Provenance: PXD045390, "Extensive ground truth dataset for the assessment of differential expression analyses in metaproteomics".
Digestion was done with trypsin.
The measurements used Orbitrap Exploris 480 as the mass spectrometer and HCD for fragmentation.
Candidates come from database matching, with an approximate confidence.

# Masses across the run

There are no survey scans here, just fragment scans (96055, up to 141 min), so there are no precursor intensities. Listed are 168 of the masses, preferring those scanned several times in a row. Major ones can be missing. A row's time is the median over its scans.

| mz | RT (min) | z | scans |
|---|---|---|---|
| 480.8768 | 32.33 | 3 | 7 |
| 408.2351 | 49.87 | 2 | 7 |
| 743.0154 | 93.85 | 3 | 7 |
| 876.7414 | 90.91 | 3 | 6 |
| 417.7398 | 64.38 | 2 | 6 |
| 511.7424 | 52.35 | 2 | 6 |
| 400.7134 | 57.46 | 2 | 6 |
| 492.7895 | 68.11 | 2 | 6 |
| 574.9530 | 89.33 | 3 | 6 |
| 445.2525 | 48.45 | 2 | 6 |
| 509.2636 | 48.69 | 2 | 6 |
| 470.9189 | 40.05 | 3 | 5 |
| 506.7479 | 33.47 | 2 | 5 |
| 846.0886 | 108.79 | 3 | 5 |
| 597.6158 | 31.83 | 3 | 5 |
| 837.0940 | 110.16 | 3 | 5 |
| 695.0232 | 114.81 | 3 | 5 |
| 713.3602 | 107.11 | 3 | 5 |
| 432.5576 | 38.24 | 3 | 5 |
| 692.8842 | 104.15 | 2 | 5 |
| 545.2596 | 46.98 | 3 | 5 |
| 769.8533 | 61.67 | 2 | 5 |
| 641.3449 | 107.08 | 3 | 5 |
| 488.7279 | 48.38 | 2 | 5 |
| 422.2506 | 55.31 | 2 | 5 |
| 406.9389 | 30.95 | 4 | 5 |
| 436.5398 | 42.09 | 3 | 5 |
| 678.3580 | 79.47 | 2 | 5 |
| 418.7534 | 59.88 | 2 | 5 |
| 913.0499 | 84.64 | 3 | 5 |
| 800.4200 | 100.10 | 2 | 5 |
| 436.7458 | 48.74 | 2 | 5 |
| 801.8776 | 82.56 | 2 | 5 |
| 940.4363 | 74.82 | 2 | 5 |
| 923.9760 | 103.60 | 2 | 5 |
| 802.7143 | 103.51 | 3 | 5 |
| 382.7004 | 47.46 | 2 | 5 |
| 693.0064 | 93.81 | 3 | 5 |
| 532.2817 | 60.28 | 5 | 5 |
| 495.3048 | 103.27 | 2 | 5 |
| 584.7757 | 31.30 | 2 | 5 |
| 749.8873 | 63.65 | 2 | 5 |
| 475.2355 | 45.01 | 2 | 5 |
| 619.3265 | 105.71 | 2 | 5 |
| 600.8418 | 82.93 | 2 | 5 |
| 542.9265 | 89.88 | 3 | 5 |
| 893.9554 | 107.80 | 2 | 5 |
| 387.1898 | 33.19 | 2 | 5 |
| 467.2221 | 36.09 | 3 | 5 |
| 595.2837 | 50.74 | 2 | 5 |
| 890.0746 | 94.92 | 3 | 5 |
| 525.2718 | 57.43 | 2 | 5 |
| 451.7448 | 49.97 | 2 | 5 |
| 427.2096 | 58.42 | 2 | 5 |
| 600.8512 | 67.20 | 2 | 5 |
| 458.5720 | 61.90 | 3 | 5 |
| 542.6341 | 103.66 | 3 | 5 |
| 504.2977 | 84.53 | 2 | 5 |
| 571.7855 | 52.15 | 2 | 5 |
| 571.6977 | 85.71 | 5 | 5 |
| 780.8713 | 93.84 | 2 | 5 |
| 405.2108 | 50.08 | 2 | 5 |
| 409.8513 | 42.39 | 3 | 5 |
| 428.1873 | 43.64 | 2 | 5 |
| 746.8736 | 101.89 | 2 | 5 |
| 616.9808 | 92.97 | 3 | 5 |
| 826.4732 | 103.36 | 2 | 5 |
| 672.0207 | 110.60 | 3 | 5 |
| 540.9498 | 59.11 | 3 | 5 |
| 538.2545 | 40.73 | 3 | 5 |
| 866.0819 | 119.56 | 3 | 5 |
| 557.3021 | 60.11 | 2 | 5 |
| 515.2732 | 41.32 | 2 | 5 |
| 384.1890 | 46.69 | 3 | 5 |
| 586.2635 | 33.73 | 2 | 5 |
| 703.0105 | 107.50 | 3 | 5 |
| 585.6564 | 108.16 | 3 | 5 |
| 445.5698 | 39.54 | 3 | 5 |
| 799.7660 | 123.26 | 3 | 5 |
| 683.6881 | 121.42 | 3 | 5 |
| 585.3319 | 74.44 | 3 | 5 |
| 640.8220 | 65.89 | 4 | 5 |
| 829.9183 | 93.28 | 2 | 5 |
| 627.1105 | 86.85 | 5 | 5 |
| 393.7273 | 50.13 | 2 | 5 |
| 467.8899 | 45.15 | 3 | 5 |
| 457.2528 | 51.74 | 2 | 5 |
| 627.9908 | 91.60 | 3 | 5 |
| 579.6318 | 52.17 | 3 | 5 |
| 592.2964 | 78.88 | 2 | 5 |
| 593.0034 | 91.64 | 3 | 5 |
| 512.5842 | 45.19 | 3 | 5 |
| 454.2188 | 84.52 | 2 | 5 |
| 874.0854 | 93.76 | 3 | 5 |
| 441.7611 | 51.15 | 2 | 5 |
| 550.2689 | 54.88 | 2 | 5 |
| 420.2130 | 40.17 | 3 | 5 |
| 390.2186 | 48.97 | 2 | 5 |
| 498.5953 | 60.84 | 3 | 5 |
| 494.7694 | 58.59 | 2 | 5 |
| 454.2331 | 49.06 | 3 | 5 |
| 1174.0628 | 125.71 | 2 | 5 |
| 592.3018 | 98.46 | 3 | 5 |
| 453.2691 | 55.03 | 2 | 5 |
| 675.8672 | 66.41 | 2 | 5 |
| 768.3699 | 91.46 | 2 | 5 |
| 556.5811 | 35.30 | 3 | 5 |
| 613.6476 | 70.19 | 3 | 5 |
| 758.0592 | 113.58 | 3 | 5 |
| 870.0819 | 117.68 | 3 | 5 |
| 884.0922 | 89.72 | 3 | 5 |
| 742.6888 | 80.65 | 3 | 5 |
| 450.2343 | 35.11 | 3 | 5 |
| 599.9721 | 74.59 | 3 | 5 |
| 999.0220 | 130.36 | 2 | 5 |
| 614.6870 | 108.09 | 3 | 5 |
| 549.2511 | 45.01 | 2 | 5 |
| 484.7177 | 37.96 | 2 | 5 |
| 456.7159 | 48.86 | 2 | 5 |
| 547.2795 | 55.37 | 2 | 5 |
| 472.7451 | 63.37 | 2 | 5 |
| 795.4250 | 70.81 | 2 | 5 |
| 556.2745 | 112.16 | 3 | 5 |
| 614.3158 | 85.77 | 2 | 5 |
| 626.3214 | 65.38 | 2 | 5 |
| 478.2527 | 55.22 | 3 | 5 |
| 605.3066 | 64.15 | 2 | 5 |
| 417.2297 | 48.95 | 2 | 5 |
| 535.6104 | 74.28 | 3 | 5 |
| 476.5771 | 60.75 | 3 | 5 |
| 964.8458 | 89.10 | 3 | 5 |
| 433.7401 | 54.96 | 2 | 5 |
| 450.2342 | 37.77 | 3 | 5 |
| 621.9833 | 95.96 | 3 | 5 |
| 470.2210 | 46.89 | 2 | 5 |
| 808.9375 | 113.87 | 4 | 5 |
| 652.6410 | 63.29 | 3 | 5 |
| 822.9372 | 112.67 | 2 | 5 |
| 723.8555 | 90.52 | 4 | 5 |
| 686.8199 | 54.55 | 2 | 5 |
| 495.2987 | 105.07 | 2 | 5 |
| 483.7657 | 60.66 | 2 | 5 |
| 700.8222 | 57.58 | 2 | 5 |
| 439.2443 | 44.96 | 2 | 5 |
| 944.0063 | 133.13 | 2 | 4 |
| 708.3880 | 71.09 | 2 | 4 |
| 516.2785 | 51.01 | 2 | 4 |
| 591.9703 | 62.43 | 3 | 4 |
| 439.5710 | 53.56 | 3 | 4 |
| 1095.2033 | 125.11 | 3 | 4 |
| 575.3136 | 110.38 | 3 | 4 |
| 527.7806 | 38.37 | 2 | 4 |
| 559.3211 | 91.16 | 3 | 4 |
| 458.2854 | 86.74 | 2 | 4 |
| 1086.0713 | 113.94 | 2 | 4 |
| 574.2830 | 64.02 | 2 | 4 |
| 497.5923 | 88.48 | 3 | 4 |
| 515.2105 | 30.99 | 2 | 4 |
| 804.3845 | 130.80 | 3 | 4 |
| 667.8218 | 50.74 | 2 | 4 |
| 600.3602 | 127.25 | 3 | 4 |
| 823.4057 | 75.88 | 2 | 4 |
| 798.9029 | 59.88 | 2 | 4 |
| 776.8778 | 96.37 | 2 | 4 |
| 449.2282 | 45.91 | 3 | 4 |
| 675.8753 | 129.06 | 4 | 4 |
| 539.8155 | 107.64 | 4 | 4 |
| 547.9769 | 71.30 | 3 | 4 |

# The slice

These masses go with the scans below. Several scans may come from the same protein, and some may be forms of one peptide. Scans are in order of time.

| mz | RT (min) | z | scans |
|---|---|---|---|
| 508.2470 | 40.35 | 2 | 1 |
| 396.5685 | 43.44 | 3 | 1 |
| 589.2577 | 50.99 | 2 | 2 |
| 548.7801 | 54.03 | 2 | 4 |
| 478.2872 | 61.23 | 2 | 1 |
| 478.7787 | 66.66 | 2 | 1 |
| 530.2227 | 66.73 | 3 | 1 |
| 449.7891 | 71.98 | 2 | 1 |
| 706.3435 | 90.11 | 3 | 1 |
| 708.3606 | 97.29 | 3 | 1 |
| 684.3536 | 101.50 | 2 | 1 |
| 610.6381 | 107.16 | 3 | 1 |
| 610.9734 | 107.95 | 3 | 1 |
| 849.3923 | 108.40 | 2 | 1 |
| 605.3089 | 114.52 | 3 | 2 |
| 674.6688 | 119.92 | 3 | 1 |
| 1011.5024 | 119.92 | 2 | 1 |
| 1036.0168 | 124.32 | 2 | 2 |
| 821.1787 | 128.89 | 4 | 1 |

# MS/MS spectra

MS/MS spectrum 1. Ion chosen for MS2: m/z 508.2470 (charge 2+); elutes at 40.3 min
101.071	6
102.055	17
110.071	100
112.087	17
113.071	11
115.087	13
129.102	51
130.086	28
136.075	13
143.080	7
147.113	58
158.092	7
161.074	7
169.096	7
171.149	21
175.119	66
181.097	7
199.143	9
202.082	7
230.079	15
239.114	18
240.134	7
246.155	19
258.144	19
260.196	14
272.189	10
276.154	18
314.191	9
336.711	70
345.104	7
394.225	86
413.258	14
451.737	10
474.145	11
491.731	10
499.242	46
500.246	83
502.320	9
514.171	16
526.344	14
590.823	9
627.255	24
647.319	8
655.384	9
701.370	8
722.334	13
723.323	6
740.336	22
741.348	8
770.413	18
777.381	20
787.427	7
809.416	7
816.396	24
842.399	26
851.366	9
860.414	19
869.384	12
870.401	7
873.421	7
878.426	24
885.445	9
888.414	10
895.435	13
Peptide matches:
  HTC(cam)DLLEK (confidence 99%)
Source protein: Putative-epimerase (pRL120195, Q1M4R4, Rhizobium johnstonii)
Identified fragments: 102.055 is immonium E, 110.071 is immonium H, 129.102 is y1-H2O, 130.086 is y1-NH3, 147.113 is y1, 239.114 is b2, 258.144 is y2-H2O, 276.154 is y2, 499.242 is p-H2O++, 502.320 is y4, 514.171 is b4, 627.255 is b5, 722.334 is b6-H2O, 740.336 is b6, 777.381 is y6, 851.366 is b7-H2O, 860.414 is y7-H2O, 869.384 is b7, 878.426 is y7

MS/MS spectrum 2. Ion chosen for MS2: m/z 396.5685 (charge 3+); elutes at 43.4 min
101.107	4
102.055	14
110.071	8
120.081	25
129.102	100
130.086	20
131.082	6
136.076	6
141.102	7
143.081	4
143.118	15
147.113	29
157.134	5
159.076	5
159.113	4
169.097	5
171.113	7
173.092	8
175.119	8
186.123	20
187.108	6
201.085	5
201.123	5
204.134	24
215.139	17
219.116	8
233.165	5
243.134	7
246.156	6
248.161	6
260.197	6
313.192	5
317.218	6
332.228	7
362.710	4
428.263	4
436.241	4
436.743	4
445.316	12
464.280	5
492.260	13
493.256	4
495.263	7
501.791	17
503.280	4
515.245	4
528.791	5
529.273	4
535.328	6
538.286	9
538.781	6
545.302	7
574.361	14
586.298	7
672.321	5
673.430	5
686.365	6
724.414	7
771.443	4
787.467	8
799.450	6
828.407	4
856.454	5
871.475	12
Peptide matches:
  GKDRPVAFIGK (confidence 90%)
Source protein: Probable cytosol aminopeptidase (pepA, Q1MIZ4, Rhizobium johnstonii)
Identified fragments: 101.107 is immonium K, 120.081 is immonium F, 129.102 is y1-H2O, 130.086 is y1-NH3, 147.113 is y1, 159.113 is y3++, 169.097 is b2-NH3, 186.123 is b2, 187.108 is y2-NH3, 204.134 is y2, 317.218 is y3, 362.710 is b7++, 436.241 is b8++, 436.743 is b8++ M+1, 464.280 is y4, 501.791 is y9++, 535.328 is y5, 724.414 is b7, 871.475 is b8
Probable co-eluting peptide: LEGTNVELGKK, 3+, precursor 396.56. Ions: 243.134 is b2, 332.228 is y3, 445.316 is y4, 515.245 is b5, 787.467 is y7

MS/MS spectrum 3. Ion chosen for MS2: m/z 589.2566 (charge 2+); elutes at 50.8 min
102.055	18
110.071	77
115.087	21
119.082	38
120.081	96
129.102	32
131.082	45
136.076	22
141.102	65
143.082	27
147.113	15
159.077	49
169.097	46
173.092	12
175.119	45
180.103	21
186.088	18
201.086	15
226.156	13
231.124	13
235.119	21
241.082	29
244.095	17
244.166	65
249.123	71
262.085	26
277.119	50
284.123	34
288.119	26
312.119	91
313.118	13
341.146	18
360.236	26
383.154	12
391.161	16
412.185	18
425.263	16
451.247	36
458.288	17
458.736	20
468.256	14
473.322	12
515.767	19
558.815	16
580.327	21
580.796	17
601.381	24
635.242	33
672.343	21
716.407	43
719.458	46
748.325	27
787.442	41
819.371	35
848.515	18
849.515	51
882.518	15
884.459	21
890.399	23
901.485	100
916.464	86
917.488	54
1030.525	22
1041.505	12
Peptide matches:
  SAEAALSGHYDG (confidence 90%)
Source protein: Uncharacterized protein (RL0460, Q1MM49, Rhizobium johnstonii)
Identified fragments: 102.055 is immonium E, 110.071 is immonium H, 131.082 is a2, 136.076 is immonium Y, 159.077 is b2, 288.119 is b3, 341.146 is b4-H2O, 412.185 is b5-H2O, 635.242 is y6, 748.325 is y7, 819.371 is y8, 890.399 is y9

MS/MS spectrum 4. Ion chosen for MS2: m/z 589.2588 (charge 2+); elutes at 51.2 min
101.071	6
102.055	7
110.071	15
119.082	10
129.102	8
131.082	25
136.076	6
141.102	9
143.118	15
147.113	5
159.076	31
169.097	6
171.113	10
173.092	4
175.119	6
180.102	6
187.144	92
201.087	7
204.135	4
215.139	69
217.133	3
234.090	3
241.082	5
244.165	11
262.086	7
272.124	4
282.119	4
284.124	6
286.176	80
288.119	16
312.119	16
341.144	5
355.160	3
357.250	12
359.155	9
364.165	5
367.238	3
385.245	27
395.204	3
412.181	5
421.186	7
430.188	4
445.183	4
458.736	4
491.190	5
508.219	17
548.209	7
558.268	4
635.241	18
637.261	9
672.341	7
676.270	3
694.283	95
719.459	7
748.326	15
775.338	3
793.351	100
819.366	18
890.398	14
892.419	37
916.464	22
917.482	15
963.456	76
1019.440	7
The same precursor as scan 3 and at about the same time. Shared peaks include that scan's b2, b3, y6, y7, y8 and y9.
Peptide matches:
  SAEAALSGHYDG (confidence 99%)
Source protein: Uncharacterized protein (RL0460, Q1MM49, Rhizobium johnstonii)
Identified fragments: 102.055 is immonium E, 110.071 is immonium H, 131.082 is a2, 136.076 is immonium Y, 159.076 is b2, 288.119 is b3, 341.144 is b4-H2O, 359.155 is b4, 412.181 is b5-H2O, 430.188 is b5, 491.190 is y4, 548.209 is y5, 635.241 is y6, 748.326 is y7, 819.366 is y8, 890.398 is y9, 1019.440 is y10

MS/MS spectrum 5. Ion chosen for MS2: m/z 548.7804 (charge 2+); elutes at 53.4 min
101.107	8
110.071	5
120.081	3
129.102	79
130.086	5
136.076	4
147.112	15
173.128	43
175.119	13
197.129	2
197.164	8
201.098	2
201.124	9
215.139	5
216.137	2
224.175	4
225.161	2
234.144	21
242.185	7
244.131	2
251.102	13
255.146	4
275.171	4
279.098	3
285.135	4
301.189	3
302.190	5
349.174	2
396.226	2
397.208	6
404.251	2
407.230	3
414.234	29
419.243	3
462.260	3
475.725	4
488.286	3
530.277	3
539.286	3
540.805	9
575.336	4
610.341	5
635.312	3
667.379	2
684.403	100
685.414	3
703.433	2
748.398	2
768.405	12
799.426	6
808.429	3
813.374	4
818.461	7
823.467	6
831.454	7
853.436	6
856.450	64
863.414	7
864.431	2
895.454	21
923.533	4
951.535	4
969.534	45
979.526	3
Peptide matches:
  DYDKLIDSK (confidence 90%)
Source protein: Probable cytosol aminopeptidase (pepA, Q1MIZ4, Rhizobium johnstonii)
Identified fragments: 101.107 is immonium K, 129.102 is y1-H2O, 130.086 is y1-NH3, 136.076 is immonium Y, 147.112 is y1, 216.137 is y2-H2O, 234.144 is y2, 251.102 is a2, 279.098 is b2, 349.174 is y3, 462.260 is y4, 475.725 is b8++, 575.336 is y5, 635.312 is b5, 685.414 is y6-H2O, 703.433 is y6, 748.398 is b6, 818.461 is y7, 863.414 is b7
Probable co-eluting peptide: KLGDPVALER, 2+, precursor 549.32. Ions: 175.119 is y1, 242.185 is b2, 414.234 is b4, 488.286 is y4, 684.403 is y6, 799.426 is y7, 856.450 is y8, 969.534 is y9

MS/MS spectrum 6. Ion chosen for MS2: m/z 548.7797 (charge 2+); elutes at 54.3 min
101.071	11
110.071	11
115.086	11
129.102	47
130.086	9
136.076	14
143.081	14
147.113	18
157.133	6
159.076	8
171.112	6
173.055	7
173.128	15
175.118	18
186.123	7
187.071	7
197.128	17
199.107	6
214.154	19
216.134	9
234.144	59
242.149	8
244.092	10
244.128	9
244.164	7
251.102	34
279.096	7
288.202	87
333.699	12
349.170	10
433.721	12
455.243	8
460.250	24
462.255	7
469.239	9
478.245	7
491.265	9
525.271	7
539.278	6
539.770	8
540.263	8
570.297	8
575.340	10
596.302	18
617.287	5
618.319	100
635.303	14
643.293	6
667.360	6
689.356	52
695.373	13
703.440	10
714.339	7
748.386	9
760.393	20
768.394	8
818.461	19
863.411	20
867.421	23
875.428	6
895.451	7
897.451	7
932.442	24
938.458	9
The same precursor as scan 5. Recurring here: scan 5's b7, y1, y2, y3, y4, y5, y6 and y7.
Peptide matches:
  DYDKLIDSK (confidence 99%)
Source protein: Probable cytosol aminopeptidase (pepA, Q1MIZ4, Rhizobium johnstonii)
Identified fragments: 129.102 is y1-H2O, 130.086 is y1-NH3, 136.076 is immonium Y, 147.113 is y1, 216.134 is y2-H2O, 234.144 is y2, 251.102 is a2, 279.096 is b2, 349.170 is y3, 462.255 is y4, 491.265 is y8++, 539.770 is p-H2O++, 540.263 is p-NH3++, 575.340 is y5, 617.287 is b5-H2O, 635.303 is b5, 703.440 is y6, 748.386 is b6, 818.461 is y7, 863.411 is b7, 932.442 is b8-H2O
Probable co-eluting peptide: QLGKDAVGDAAASGDLR, 3+, precursor 548.62. Ions: 175.118 is y1, 242.149 is b2, 288.202 is y2, 460.250 is y4, 618.319 is y6, 689.356 is y7, 760.393 is y8

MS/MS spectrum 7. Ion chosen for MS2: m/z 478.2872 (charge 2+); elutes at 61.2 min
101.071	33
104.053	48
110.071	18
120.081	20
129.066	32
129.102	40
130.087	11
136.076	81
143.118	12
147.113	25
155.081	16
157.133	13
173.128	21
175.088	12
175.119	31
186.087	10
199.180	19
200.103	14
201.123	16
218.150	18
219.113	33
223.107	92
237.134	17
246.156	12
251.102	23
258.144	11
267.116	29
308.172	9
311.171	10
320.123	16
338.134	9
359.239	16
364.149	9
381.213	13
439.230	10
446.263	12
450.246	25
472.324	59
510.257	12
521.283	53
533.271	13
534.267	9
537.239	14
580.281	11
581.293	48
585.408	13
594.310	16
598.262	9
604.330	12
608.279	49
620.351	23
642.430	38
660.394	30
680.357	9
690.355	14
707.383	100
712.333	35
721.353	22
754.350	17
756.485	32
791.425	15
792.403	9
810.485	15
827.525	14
Peptide matches:
  GAANGILIAR (confidence 99%)
Source protein: Putative-epimerase (pRL120195, Q1M4R4, Rhizobium johnstonii)
Identified fragments: 101.071 is a2, 129.066 is b2, 175.119 is y1, 200.103 is b3, 246.156 is y2, 359.239 is y3, 472.324 is y4, 585.408 is y5, 642.430 is y6, 810.485 is y8-NH3
Probable co-eluting peptide: SYSVAGFAR, 2+, precursor 479.24. Ions: 251.102 is b2, 338.134 is b3, 450.246 is y4, 521.283 is y5, 620.351 is y6, 707.383 is y7, 712.333 is b7

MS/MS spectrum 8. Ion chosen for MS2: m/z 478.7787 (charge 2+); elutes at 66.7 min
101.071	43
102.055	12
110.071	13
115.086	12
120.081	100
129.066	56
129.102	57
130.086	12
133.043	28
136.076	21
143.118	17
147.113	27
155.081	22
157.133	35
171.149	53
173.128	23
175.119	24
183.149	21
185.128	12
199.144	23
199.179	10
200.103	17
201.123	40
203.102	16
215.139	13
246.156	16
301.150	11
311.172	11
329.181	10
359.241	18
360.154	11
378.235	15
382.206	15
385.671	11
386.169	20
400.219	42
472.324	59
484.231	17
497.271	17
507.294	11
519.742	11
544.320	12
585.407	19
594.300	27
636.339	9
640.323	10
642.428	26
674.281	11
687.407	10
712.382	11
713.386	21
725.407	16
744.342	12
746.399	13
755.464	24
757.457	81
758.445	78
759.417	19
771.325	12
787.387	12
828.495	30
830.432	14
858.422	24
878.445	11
Against scan 7, this peptide measures about 0.98 Da heavier. Recurring here: that scan's b2, b3, y1, y2, y3, y4, y5 and y6.
Peptide matches:
  GAAN(deam)GILIAR (confidence 99%)
Source protein: Putative-epimerase (pRL120195, Q1M4R4, Rhizobium johnstonii)
Identified fragments: 101.071 is a2, 129.066 is b2, 175.119 is y1, 200.103 is b3, 246.156 is y2, 359.241 is y3, 472.324 is y4, 585.407 is y5, 642.428 is y6, 757.457 is y7, 828.495 is y8

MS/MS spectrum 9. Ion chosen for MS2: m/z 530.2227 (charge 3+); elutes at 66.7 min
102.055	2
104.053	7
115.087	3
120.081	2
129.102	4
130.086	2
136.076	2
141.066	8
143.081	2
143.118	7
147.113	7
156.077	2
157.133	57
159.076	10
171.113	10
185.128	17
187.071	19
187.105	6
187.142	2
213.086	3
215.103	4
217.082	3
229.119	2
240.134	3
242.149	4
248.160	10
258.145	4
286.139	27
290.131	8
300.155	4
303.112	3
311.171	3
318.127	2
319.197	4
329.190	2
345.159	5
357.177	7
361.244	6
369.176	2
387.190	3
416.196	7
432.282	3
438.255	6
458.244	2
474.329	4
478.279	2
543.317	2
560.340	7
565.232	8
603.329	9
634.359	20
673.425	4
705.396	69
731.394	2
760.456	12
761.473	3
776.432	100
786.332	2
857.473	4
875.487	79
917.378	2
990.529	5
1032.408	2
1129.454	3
Peptide matches:
  MWAAPDMDEETRH (confidence 90%)
Source protein: Ribosomal silencing factor RsfS (rsfS, Q1MA68, Rhizobium johnstonii)
Identified fragments: 102.055 is immonium E, 104.053 is immonium M, 156.077 is y1, 290.131 is a2, 318.127 is b2, 565.232 is y9++, 786.332 is y6, 917.378 is y7, 1032.408 is y8, 1129.454 is y9

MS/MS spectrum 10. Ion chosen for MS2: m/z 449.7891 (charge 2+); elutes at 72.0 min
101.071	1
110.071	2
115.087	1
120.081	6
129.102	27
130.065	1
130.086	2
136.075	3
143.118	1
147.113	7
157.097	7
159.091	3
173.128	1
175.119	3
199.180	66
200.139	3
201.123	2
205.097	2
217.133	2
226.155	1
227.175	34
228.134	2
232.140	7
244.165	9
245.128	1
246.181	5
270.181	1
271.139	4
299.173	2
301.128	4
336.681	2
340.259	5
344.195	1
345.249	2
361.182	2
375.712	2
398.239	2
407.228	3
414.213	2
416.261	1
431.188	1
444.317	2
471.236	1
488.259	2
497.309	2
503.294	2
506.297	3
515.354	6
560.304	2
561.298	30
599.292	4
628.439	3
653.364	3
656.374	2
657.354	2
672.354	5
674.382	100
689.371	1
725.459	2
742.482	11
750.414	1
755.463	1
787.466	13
Peptide matches:
  GVNLAVVVK (confidence 50%)
  GVNIAVVVK (confidence 50%)
The sequence fits with Ile and with Leu.
Source protein: Uncharacterized protein (RL0460, Q1MM49, Rhizobium johnstonii)
Identified fragments for the first candidate: 129.102 is a2, 130.086 is y1-NH3, 147.113 is y1, 157.097 is b2, 246.181 is y2, 271.139 is b3, 345.249 is y3, 444.317 is y4, 515.354 is y5, 628.439 is y6, 725.459 is y7-NH3, 742.482 is y7
Probable co-eluting peptide: YHIGQPFVYPK, 3+, precursor 450.24. Ions: 244.165 is y2, 301.128 is b2, 407.228 is y3, 414.213 is b3, 471.236 is b4, 506.297 is y4, 599.292 is b5, 653.364 is y5, 750.414 is y6

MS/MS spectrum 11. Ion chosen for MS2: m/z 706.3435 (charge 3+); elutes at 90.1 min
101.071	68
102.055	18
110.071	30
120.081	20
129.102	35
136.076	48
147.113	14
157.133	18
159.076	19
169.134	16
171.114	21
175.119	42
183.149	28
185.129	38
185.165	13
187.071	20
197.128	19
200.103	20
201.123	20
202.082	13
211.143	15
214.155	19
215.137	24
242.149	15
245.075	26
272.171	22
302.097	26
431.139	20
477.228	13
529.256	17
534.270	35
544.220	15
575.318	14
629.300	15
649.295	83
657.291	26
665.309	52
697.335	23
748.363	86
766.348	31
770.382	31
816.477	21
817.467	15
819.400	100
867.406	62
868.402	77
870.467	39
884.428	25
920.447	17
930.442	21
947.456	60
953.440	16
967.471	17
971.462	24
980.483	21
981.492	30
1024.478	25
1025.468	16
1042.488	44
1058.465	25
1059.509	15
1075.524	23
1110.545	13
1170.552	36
Peptide matches:
  YENHLINSAQQAVDMVER (confidence 99%)
Source protein: Putative-epimerase (pRL120195, Q1M4R4, Rhizobium johnstonii)
Identified fragments: 101.071 is immonium Q, 102.055 is immonium E, 110.071 is immonium H, 136.076 is immonium Y, 159.076 is internal-SA, 171.114 is internal-AV, 175.119 is y1, 200.103 is internal-AQ, 202.082 is internal-NS, 477.228 is b8-H2O++, 529.256 is y9-H2O++, 534.270 is y4, 544.220 is b4, 629.300 is a5, 649.295 is y5, 657.291 is b5, 665.309 is y12-H2O++, 748.363 is y6, 770.382 is b6, 819.400 is y7, 867.406 is b7-NH3, 884.428 is b7, 930.442 is y8-NH3, 947.456 is y8, 953.440 is b8-H2O, 971.462 is b8, 1024.478 is b9-H2O, 1025.468 is b9-NH3, 1042.488 is b9, 1075.524 is y9, 1170.552 is b10

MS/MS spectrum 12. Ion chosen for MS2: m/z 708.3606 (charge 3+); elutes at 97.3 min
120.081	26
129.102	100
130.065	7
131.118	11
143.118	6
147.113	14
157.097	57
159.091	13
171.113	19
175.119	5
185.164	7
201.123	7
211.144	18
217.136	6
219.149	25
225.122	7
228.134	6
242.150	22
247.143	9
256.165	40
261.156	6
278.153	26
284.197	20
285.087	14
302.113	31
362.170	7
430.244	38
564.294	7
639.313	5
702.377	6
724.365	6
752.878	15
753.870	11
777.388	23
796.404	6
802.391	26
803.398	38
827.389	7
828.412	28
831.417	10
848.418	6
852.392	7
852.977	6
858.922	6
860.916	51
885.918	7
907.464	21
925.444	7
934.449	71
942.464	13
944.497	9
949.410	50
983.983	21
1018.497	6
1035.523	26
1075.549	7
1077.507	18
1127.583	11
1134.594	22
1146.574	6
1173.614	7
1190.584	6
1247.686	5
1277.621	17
Peptide matches:
  GVVFDTGGISIKPAAGMEDMK (confidence 90%)
Source protein: Probable cytosol aminopeptidase (pepA, Q1MIZ4, Rhizobium johnstonii)
Identified fragments: 120.081 is immonium F, 129.102 is a2, 143.118 is internal-GI-CO, 147.113 is y1, 157.097 is b2, 171.113 is internal-GI, 201.123 is internal-IS, 219.149 is internal-VF-CO, 228.134 is internal-GGI, 247.143 is internal-VF, 256.165 is b3, 278.153 is y2, 362.170 is internal-VFD, 639.313 is y12++, 724.365 is y14++, 752.878 is y15++, 803.398 is y16++, 860.916 is y17++, 925.444 is y18-H2O++, 934.449 is y18++, 949.410 is y9, 983.983 is y19++, 1077.507 is y10, 1190.584 is y11, 1277.621 is y12

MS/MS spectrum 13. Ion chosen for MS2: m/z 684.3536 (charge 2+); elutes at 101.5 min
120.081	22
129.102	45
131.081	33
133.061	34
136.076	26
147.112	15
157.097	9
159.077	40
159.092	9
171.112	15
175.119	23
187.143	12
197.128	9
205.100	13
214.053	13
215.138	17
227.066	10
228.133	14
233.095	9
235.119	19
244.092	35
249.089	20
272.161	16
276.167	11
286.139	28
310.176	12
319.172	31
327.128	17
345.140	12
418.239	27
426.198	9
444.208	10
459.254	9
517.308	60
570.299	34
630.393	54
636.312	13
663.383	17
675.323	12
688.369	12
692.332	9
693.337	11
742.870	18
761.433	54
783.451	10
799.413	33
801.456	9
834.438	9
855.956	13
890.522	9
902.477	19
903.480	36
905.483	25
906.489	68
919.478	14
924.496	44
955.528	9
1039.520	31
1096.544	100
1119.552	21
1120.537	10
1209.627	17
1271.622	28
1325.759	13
Peptide matches:
  SALGDYMIVVSGR (confidence 99%)
Source protein: Ribosomal silencing factor RsfS (rsfS, Q1MA68, Rhizobium johnstonii)
Identified fragments: 131.081 is a2, 136.076 is immonium Y, 159.077 is b2, 171.112 is internal-LG, 175.119 is y1, 272.161 is b3, 286.139 is internal-LGD, 319.172 is y3, 418.239 is y4, 426.198 is b5-H2O, 444.208 is b5, 517.308 is y5, 630.393 is y6, 761.433 is y7, 906.489 is y8-H2O, 924.496 is y8, 1039.520 is y9, 1096.544 is y10, 1209.627 is y11

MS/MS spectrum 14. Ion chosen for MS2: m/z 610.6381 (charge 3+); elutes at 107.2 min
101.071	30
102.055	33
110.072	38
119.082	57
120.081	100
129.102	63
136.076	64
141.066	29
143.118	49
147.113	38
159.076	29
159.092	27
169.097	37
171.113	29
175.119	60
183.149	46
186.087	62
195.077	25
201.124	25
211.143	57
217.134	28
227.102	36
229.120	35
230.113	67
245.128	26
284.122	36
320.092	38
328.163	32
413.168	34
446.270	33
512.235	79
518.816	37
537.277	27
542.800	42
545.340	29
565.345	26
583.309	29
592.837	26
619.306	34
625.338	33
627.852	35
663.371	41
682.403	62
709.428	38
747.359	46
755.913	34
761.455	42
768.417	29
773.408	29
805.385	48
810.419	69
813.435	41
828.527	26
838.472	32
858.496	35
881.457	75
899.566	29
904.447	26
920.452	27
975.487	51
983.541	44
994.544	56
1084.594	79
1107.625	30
Peptide matches:
  GDM(ox)GGAAAVTGLMHVLASR (confidence 99%)
Source protein: Probable cytosol aminopeptidase (pepA, Q1MIZ4, Rhizobium johnstonii)
Identified fragments: 110.072 is immonium H, 175.119 is y1, 186.087 is internal-GGA, 245.128 is y2-NH3, 320.092 is b3, 446.270 is y4, 542.800 is y10++, 545.340 is y5, 627.852 is y12++, 663.371 is y13++, 682.403 is y6, 755.913 is y16++, 813.435 is y7, 983.541 is y9, 1084.594 is y10
Probable co-eluting peptide: TQGPIDILIANAAIEHR, 3+, precursor 611.34. Ions: 230.113 is b2, 625.338 is y5, 810.419 is y7, 838.472 is b8, 881.457 is y8, 994.544 is y9, 1107.625 is y10

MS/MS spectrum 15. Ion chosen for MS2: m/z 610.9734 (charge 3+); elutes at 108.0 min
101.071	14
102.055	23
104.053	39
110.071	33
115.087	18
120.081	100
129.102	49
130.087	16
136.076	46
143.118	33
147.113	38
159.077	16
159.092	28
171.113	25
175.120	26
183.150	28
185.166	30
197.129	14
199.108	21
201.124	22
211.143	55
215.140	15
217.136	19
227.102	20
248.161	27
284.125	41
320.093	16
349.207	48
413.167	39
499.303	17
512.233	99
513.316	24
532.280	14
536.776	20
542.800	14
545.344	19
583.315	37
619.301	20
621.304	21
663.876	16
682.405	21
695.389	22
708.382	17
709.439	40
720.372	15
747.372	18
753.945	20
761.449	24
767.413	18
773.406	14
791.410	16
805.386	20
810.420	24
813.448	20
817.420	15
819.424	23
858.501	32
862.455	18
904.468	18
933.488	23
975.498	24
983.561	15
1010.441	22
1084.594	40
Peptide matches:
  GDM(ox)GGAAAVTGLMHVLASR as its M+1 isotope (confidence 90%)
Source protein: Probable cytosol aminopeptidase (pepA, Q1MIZ4, Rhizobium johnstonii)
Identified fragments: 104.053 is immonium M, 110.071 is immonium H, 175.120 is y1, 320.093 is b3, 542.800 is y10++, 545.344 is y5, 682.405 is y6, 813.448 is y7, 983.561 is y9, 1084.594 is y10

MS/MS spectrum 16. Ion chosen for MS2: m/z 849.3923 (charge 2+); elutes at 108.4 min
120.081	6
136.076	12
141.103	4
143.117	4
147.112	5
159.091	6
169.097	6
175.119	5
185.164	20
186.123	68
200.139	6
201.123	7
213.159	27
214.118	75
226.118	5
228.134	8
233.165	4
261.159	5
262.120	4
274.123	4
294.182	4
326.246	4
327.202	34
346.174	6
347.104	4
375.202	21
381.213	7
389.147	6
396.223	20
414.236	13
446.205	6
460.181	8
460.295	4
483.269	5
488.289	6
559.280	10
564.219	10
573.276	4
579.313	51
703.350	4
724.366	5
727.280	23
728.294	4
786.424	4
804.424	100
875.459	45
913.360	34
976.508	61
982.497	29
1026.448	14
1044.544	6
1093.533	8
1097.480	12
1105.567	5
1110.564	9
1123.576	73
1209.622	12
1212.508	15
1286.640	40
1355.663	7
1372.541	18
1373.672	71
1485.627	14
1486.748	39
Peptide matches:
  LVLC(cam)DALWYC(cam)NDR (confidence 99%)
Source protein: Probable cytosol aminopeptidase (pepA, Q1MIZ4, Rhizobium johnstonii)
Identified fragments: 136.076 is immonium Y, 159.091 is immonium W, 175.119 is y1, 185.164 is a2, 213.159 is b2, 326.246 is b3, 564.219 is y4, 727.280 is y5, 913.360 is y6, 1026.448 is y7, 1097.480 is y8, 1212.508 is y9, 1372.541 is y10, 1485.627 is y11
Probable co-eluting peptide: LFNIVQPQTAYFGAK, 2+, precursor 848.96. Ions: 147.112 is y1, 261.159 is b2, 375.202 is b3, 488.289 is b4, 982.497 is y9, 1110.564 is y10, 1209.622 is y11

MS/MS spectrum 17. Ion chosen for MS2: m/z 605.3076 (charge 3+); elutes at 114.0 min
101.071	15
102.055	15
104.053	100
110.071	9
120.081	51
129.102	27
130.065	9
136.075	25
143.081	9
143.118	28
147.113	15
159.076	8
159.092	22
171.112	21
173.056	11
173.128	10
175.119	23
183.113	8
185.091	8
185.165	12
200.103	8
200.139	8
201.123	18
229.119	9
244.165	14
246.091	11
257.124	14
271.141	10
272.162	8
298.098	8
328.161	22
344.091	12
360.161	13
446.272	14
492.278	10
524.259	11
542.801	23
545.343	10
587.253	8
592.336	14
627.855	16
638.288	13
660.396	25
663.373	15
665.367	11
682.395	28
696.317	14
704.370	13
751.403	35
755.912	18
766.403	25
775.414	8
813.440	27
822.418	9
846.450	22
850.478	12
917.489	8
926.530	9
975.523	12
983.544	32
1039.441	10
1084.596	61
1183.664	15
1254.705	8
Relative to scan 14, this peptide measures about 15.99 Da lighter. Recurring here: scan 14's y6, y7, y9, y10, y10++, y12++, y13++ and y16++.
Peptide matches:
  GDMGGAAAVTGLMHVLASR (confidence 99%)
Source protein: Probable cytosol aminopeptidase (pepA, Q1MIZ4, Rhizobium johnstonii)
Identified fragments: 104.053 is immonium M, 110.071 is immonium H, 143.081 is internal-AA, 143.118 is internal-AV-CO, 159.076 is internal-TG, 171.112 is internal-AV, 173.056 is b2, 173.128 is internal-VT-CO, 175.119 is y1, 183.113 is internal-VT-H2O, 200.103 is internal-GAA, 201.123 is internal-VT, 246.091 is internal-MGG, 257.124 is internal-GGAA, 271.141 is internal-GAAA, 272.162 is internal-AVT, 446.272 is y4, 492.278 is y9++, 542.801 is y10++, 545.343 is y5, 592.336 is y11++, 627.855 is y12++, 663.373 is y13++, 665.367 is y6-NH3, 682.395 is y6, 755.912 is y16++, 813.440 is y7, 926.530 is y8, 983.544 is y9, 1084.596 is y10, 1183.664 is y11, 1254.705 is y12

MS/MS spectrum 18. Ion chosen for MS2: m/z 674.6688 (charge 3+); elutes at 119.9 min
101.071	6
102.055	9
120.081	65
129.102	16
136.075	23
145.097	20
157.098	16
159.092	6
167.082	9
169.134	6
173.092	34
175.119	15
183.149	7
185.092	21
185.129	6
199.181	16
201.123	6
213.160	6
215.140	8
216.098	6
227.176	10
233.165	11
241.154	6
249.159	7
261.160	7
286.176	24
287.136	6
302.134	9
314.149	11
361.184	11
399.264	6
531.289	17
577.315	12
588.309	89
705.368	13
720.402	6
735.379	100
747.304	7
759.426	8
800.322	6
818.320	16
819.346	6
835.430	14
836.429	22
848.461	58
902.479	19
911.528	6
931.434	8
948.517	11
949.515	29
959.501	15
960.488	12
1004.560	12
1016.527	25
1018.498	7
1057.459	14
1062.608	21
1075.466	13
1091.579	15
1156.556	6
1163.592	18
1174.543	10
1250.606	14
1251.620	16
Peptide matches:
  TAEMNAEALSGVIFGGIGER (confidence 99%)
Source protein: Putative-epimerase (pRL120195, Q1M4R4, Rhizobium johnstonii)
Identified fragments: 102.055 is immonium E, 120.081 is immonium F, 129.102 is internal-GV-CO, 145.097 is a2, 157.098 is internal-GV, 173.092 is b2, 175.119 is y1, 185.129 is internal-AL, 201.123 is internal-LS, 213.160 is internal-VI, 233.165 is internal-IF-CO, 261.160 is internal-IF, 287.136 is y2-NH3, 302.134 is b3, 361.184 is y3, 531.289 is y5, 588.309 is y6, 735.379 is y7, 747.304 is b7, 800.322 is b8-H2O, 848.461 is y8, 1004.560 is y10, 1057.459 is b11-H2O, 1075.466 is b11, 1091.579 is y11, 1174.543 is b12
Probable co-eluting peptide: TAILLDAFLNQK, 2+, precursor 673.89. Ions: 286.176 is b3, 399.264 is b4, 720.402 is y6, 835.430 is y7, 948.517 is y8

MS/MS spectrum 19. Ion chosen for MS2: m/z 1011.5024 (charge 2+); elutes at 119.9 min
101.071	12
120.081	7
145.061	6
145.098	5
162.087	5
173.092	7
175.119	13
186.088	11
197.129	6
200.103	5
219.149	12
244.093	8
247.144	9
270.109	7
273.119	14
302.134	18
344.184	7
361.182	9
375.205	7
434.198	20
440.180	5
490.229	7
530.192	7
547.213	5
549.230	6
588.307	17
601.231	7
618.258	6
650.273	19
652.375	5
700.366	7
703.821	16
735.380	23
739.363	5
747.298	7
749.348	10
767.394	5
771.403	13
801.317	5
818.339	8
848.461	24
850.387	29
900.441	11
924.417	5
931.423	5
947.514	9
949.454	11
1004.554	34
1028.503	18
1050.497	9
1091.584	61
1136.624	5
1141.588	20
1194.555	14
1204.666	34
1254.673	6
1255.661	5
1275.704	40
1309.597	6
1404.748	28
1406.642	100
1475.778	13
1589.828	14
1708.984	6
Same neutral mass as scan 18, in a different charge state and at about the same time. Recurring here: scan 18's b7, y1, y3, y6, y7, y8, y10 and y11.
Peptide matches:
  TAEMNAEALSGVIFGGIGER (confidence 99%)
Source protein: Putative-epimerase (pRL120195, Q1M4R4, Rhizobium johnstonii)
Identified fragments: 120.081 is immonium F, 145.061 is internal-SG, 145.098 is a2, 173.092 is b2, 175.119 is y1, 186.088 is internal-NA, 302.134 is b3, 361.182 is y3, 375.205 is internal-IFGG, 530.192 is b5-NH3, 547.213 is b5, 588.307 is y6, 601.231 is b6-NH3, 618.258 is b6, 735.380 is y7, 747.298 is b7, 818.339 is b8, 848.461 is y8, 931.423 is b9, 1004.554 is y10, 1091.584 is y11, 1204.666 is y12, 1275.704 is y13, 1404.748 is y14, 1475.778 is y15, 1589.828 is y16

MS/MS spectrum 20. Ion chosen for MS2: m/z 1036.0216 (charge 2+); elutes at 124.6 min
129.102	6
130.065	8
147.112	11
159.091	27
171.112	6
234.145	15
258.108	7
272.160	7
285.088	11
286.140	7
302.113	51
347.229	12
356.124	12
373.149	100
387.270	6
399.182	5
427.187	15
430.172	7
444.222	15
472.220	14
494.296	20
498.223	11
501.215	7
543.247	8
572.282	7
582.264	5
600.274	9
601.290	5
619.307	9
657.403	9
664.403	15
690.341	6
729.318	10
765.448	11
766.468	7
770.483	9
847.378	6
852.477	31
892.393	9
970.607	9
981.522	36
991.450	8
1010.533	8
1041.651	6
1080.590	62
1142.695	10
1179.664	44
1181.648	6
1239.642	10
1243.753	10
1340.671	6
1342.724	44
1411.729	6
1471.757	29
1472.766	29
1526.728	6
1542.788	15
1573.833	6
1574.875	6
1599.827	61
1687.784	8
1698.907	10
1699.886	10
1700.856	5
Peptide matches:
  WDAVGAEYVVESTGLFLSK (confidence 99%)
Source protein: Glyceraldehyde-3-phosphate dehydrogenase (gapA, A0A0N7IAN3, Bacteroides thetaiotaomicron)
Identified fragments: 129.102 is y1-H2O, 147.112 is y1, 159.091 is immonium W, 171.112 is internal-AV, 234.145 is y2, 258.108 is internal-GAE, 272.160 is internal-TGL, 286.140 is internal-DAV, 302.113 is b2, 347.229 is y3, 373.149 is b3, 444.222 is a4, 472.220 is b4, 494.296 is y4, 572.282 is a6, 582.264 is b6-H2O, 600.274 is b6, 664.403 is y6, 729.318 is b7, 765.448 is y7, 852.477 is y8, 892.393 is b8, 981.522 is y9, 991.450 is b9, 1080.590 is y10, 1179.664 is y11, 1342.724 is y12, 1471.757 is y13, 1472.766 is y13 M+1, 1542.788 is y14, 1599.827 is y15, 1698.907 is y16

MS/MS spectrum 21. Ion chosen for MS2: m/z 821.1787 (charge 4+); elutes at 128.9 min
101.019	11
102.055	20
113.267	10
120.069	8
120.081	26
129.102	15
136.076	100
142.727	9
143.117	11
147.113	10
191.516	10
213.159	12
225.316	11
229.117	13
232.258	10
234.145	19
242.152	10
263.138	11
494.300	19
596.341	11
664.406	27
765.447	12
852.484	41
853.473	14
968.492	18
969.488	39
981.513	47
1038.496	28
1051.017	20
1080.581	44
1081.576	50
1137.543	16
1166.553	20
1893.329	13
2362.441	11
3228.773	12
Peptide matches:
  ITAERNPADLKWDAVGAEYVVESTGLFLSK as its M+2 isotope (confidence 90%)
Source protein: Glyceraldehyde-3-phosphate dehydrogenase (gapA, A0A0N7IAN3, Bacteroides thetaiotaomicron)
Identified fragments: 102.055 is immonium E, 120.081 is immonium F, 129.102 is y1-H2O, 136.076 is immonium Y, 147.113 is y1, 229.117 is internal-DL, 234.145 is y2, 263.138 is internal-YV, 494.300 is y4, 664.406 is y6, 765.447 is y7, 852.484 is y8, 968.492 is b9, 969.488 is b18++, 981.513 is y9, 1051.017 is b19++, 1080.581 is y10, 1081.576 is b10

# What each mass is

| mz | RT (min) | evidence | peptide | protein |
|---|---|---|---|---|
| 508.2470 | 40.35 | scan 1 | HTC(cam)DLLEK | Putative-epimerase (Q1M4R4) |
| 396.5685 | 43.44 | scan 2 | GKDRPVAFIGK | pepA |
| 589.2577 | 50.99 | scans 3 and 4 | SAEAALSGHYDG | Uncharacterized protein (Q1MM49) |
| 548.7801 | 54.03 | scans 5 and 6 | DYDKLIDSK | pepA |
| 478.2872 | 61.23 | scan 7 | GAANGILIAR | Putative-epimerase (Q1M4R4) |
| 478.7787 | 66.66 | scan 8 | GAAN(deam)GILIAR | Putative-epimerase (Q1M4R4) |
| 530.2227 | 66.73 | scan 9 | MWAAPDMDEETRH | rsfS |
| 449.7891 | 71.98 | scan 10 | GVNLAVVVK (I or L uncertain) | Uncharacterized protein (Q1MM49) |
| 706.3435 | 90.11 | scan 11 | YENHLINSAQQAVDMVER | Putative-epimerase (Q1M4R4) |
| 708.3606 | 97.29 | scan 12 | GVVFDTGGISIKPAAGMEDMK | pepA |
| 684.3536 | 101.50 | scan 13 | SALGDYMIVVSGR | rsfS |
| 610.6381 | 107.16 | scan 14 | GDM(ox)GGAAAVTGLMHVLASR | pepA |
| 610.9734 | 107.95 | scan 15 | GDM(ox)GGAAAVTGLMHVLASR as its M+1 isotope | pepA |
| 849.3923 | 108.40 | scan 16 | LVLC(cam)DALWYC(cam)NDR | pepA |
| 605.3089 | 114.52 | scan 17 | GDMGGAAAVTGLMHVLASR | pepA |
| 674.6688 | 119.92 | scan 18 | TAEMNAEALSGVIFGGIGER | Putative-epimerase (Q1M4R4) |
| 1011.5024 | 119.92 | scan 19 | TAEMNAEALSGVIFGGIGER | Putative-epimerase (Q1M4R4) |
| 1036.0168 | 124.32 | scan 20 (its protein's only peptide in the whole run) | WDAVGAEYVVESTGLFLSK | gapA (rests on one peptide) |
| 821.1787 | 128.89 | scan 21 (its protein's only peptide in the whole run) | ITAERNPADLKWDAVGAEYVVESTGLFLSK as its M+2 isotope | gapA (rests on one peptide) |

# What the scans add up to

- Scans 1, 7, 8, 11, 18 and 19: 4 peptides of Putative-epimerase (pRL120195, Q1M4R4, Rhizobium johnstonii). These scans cover residues 49-56, 91-110, 149-166 and 187-196 of its 282 residues.
- Scans 2, 5, 6, 12, 14, 15, 16 and 17: 5 peptides of Probable cytosol aminopeptidase (pepA, Q1MIZ4, Rhizobium johnstonii). These scans cover residues 252-302, 349-361 and 418-426 of its 496 residues.
- Scans 3, 4 and 10: 2 peptides of Uncharacterized protein (RL0460, Q1MM49, Rhizobium johnstonii). These scans cover residues 52-72 of its 72 residues.
- Scans 9 and 13: 2 peptides of Ribosomal silencing factor RsfS (rsfS, Q1MA68, Rhizobium johnstonii). These scans cover residues 65-77 and 137-149 of its 149 residues.
- Scans 20 and 21: 2 peptides of Glyceraldehyde-3-phosphate dehydrogenase (gapA, A0A0N7IAN3, Bacteroides thetaiotaomicron). These scans cover residues 75-104 of its 336 residues.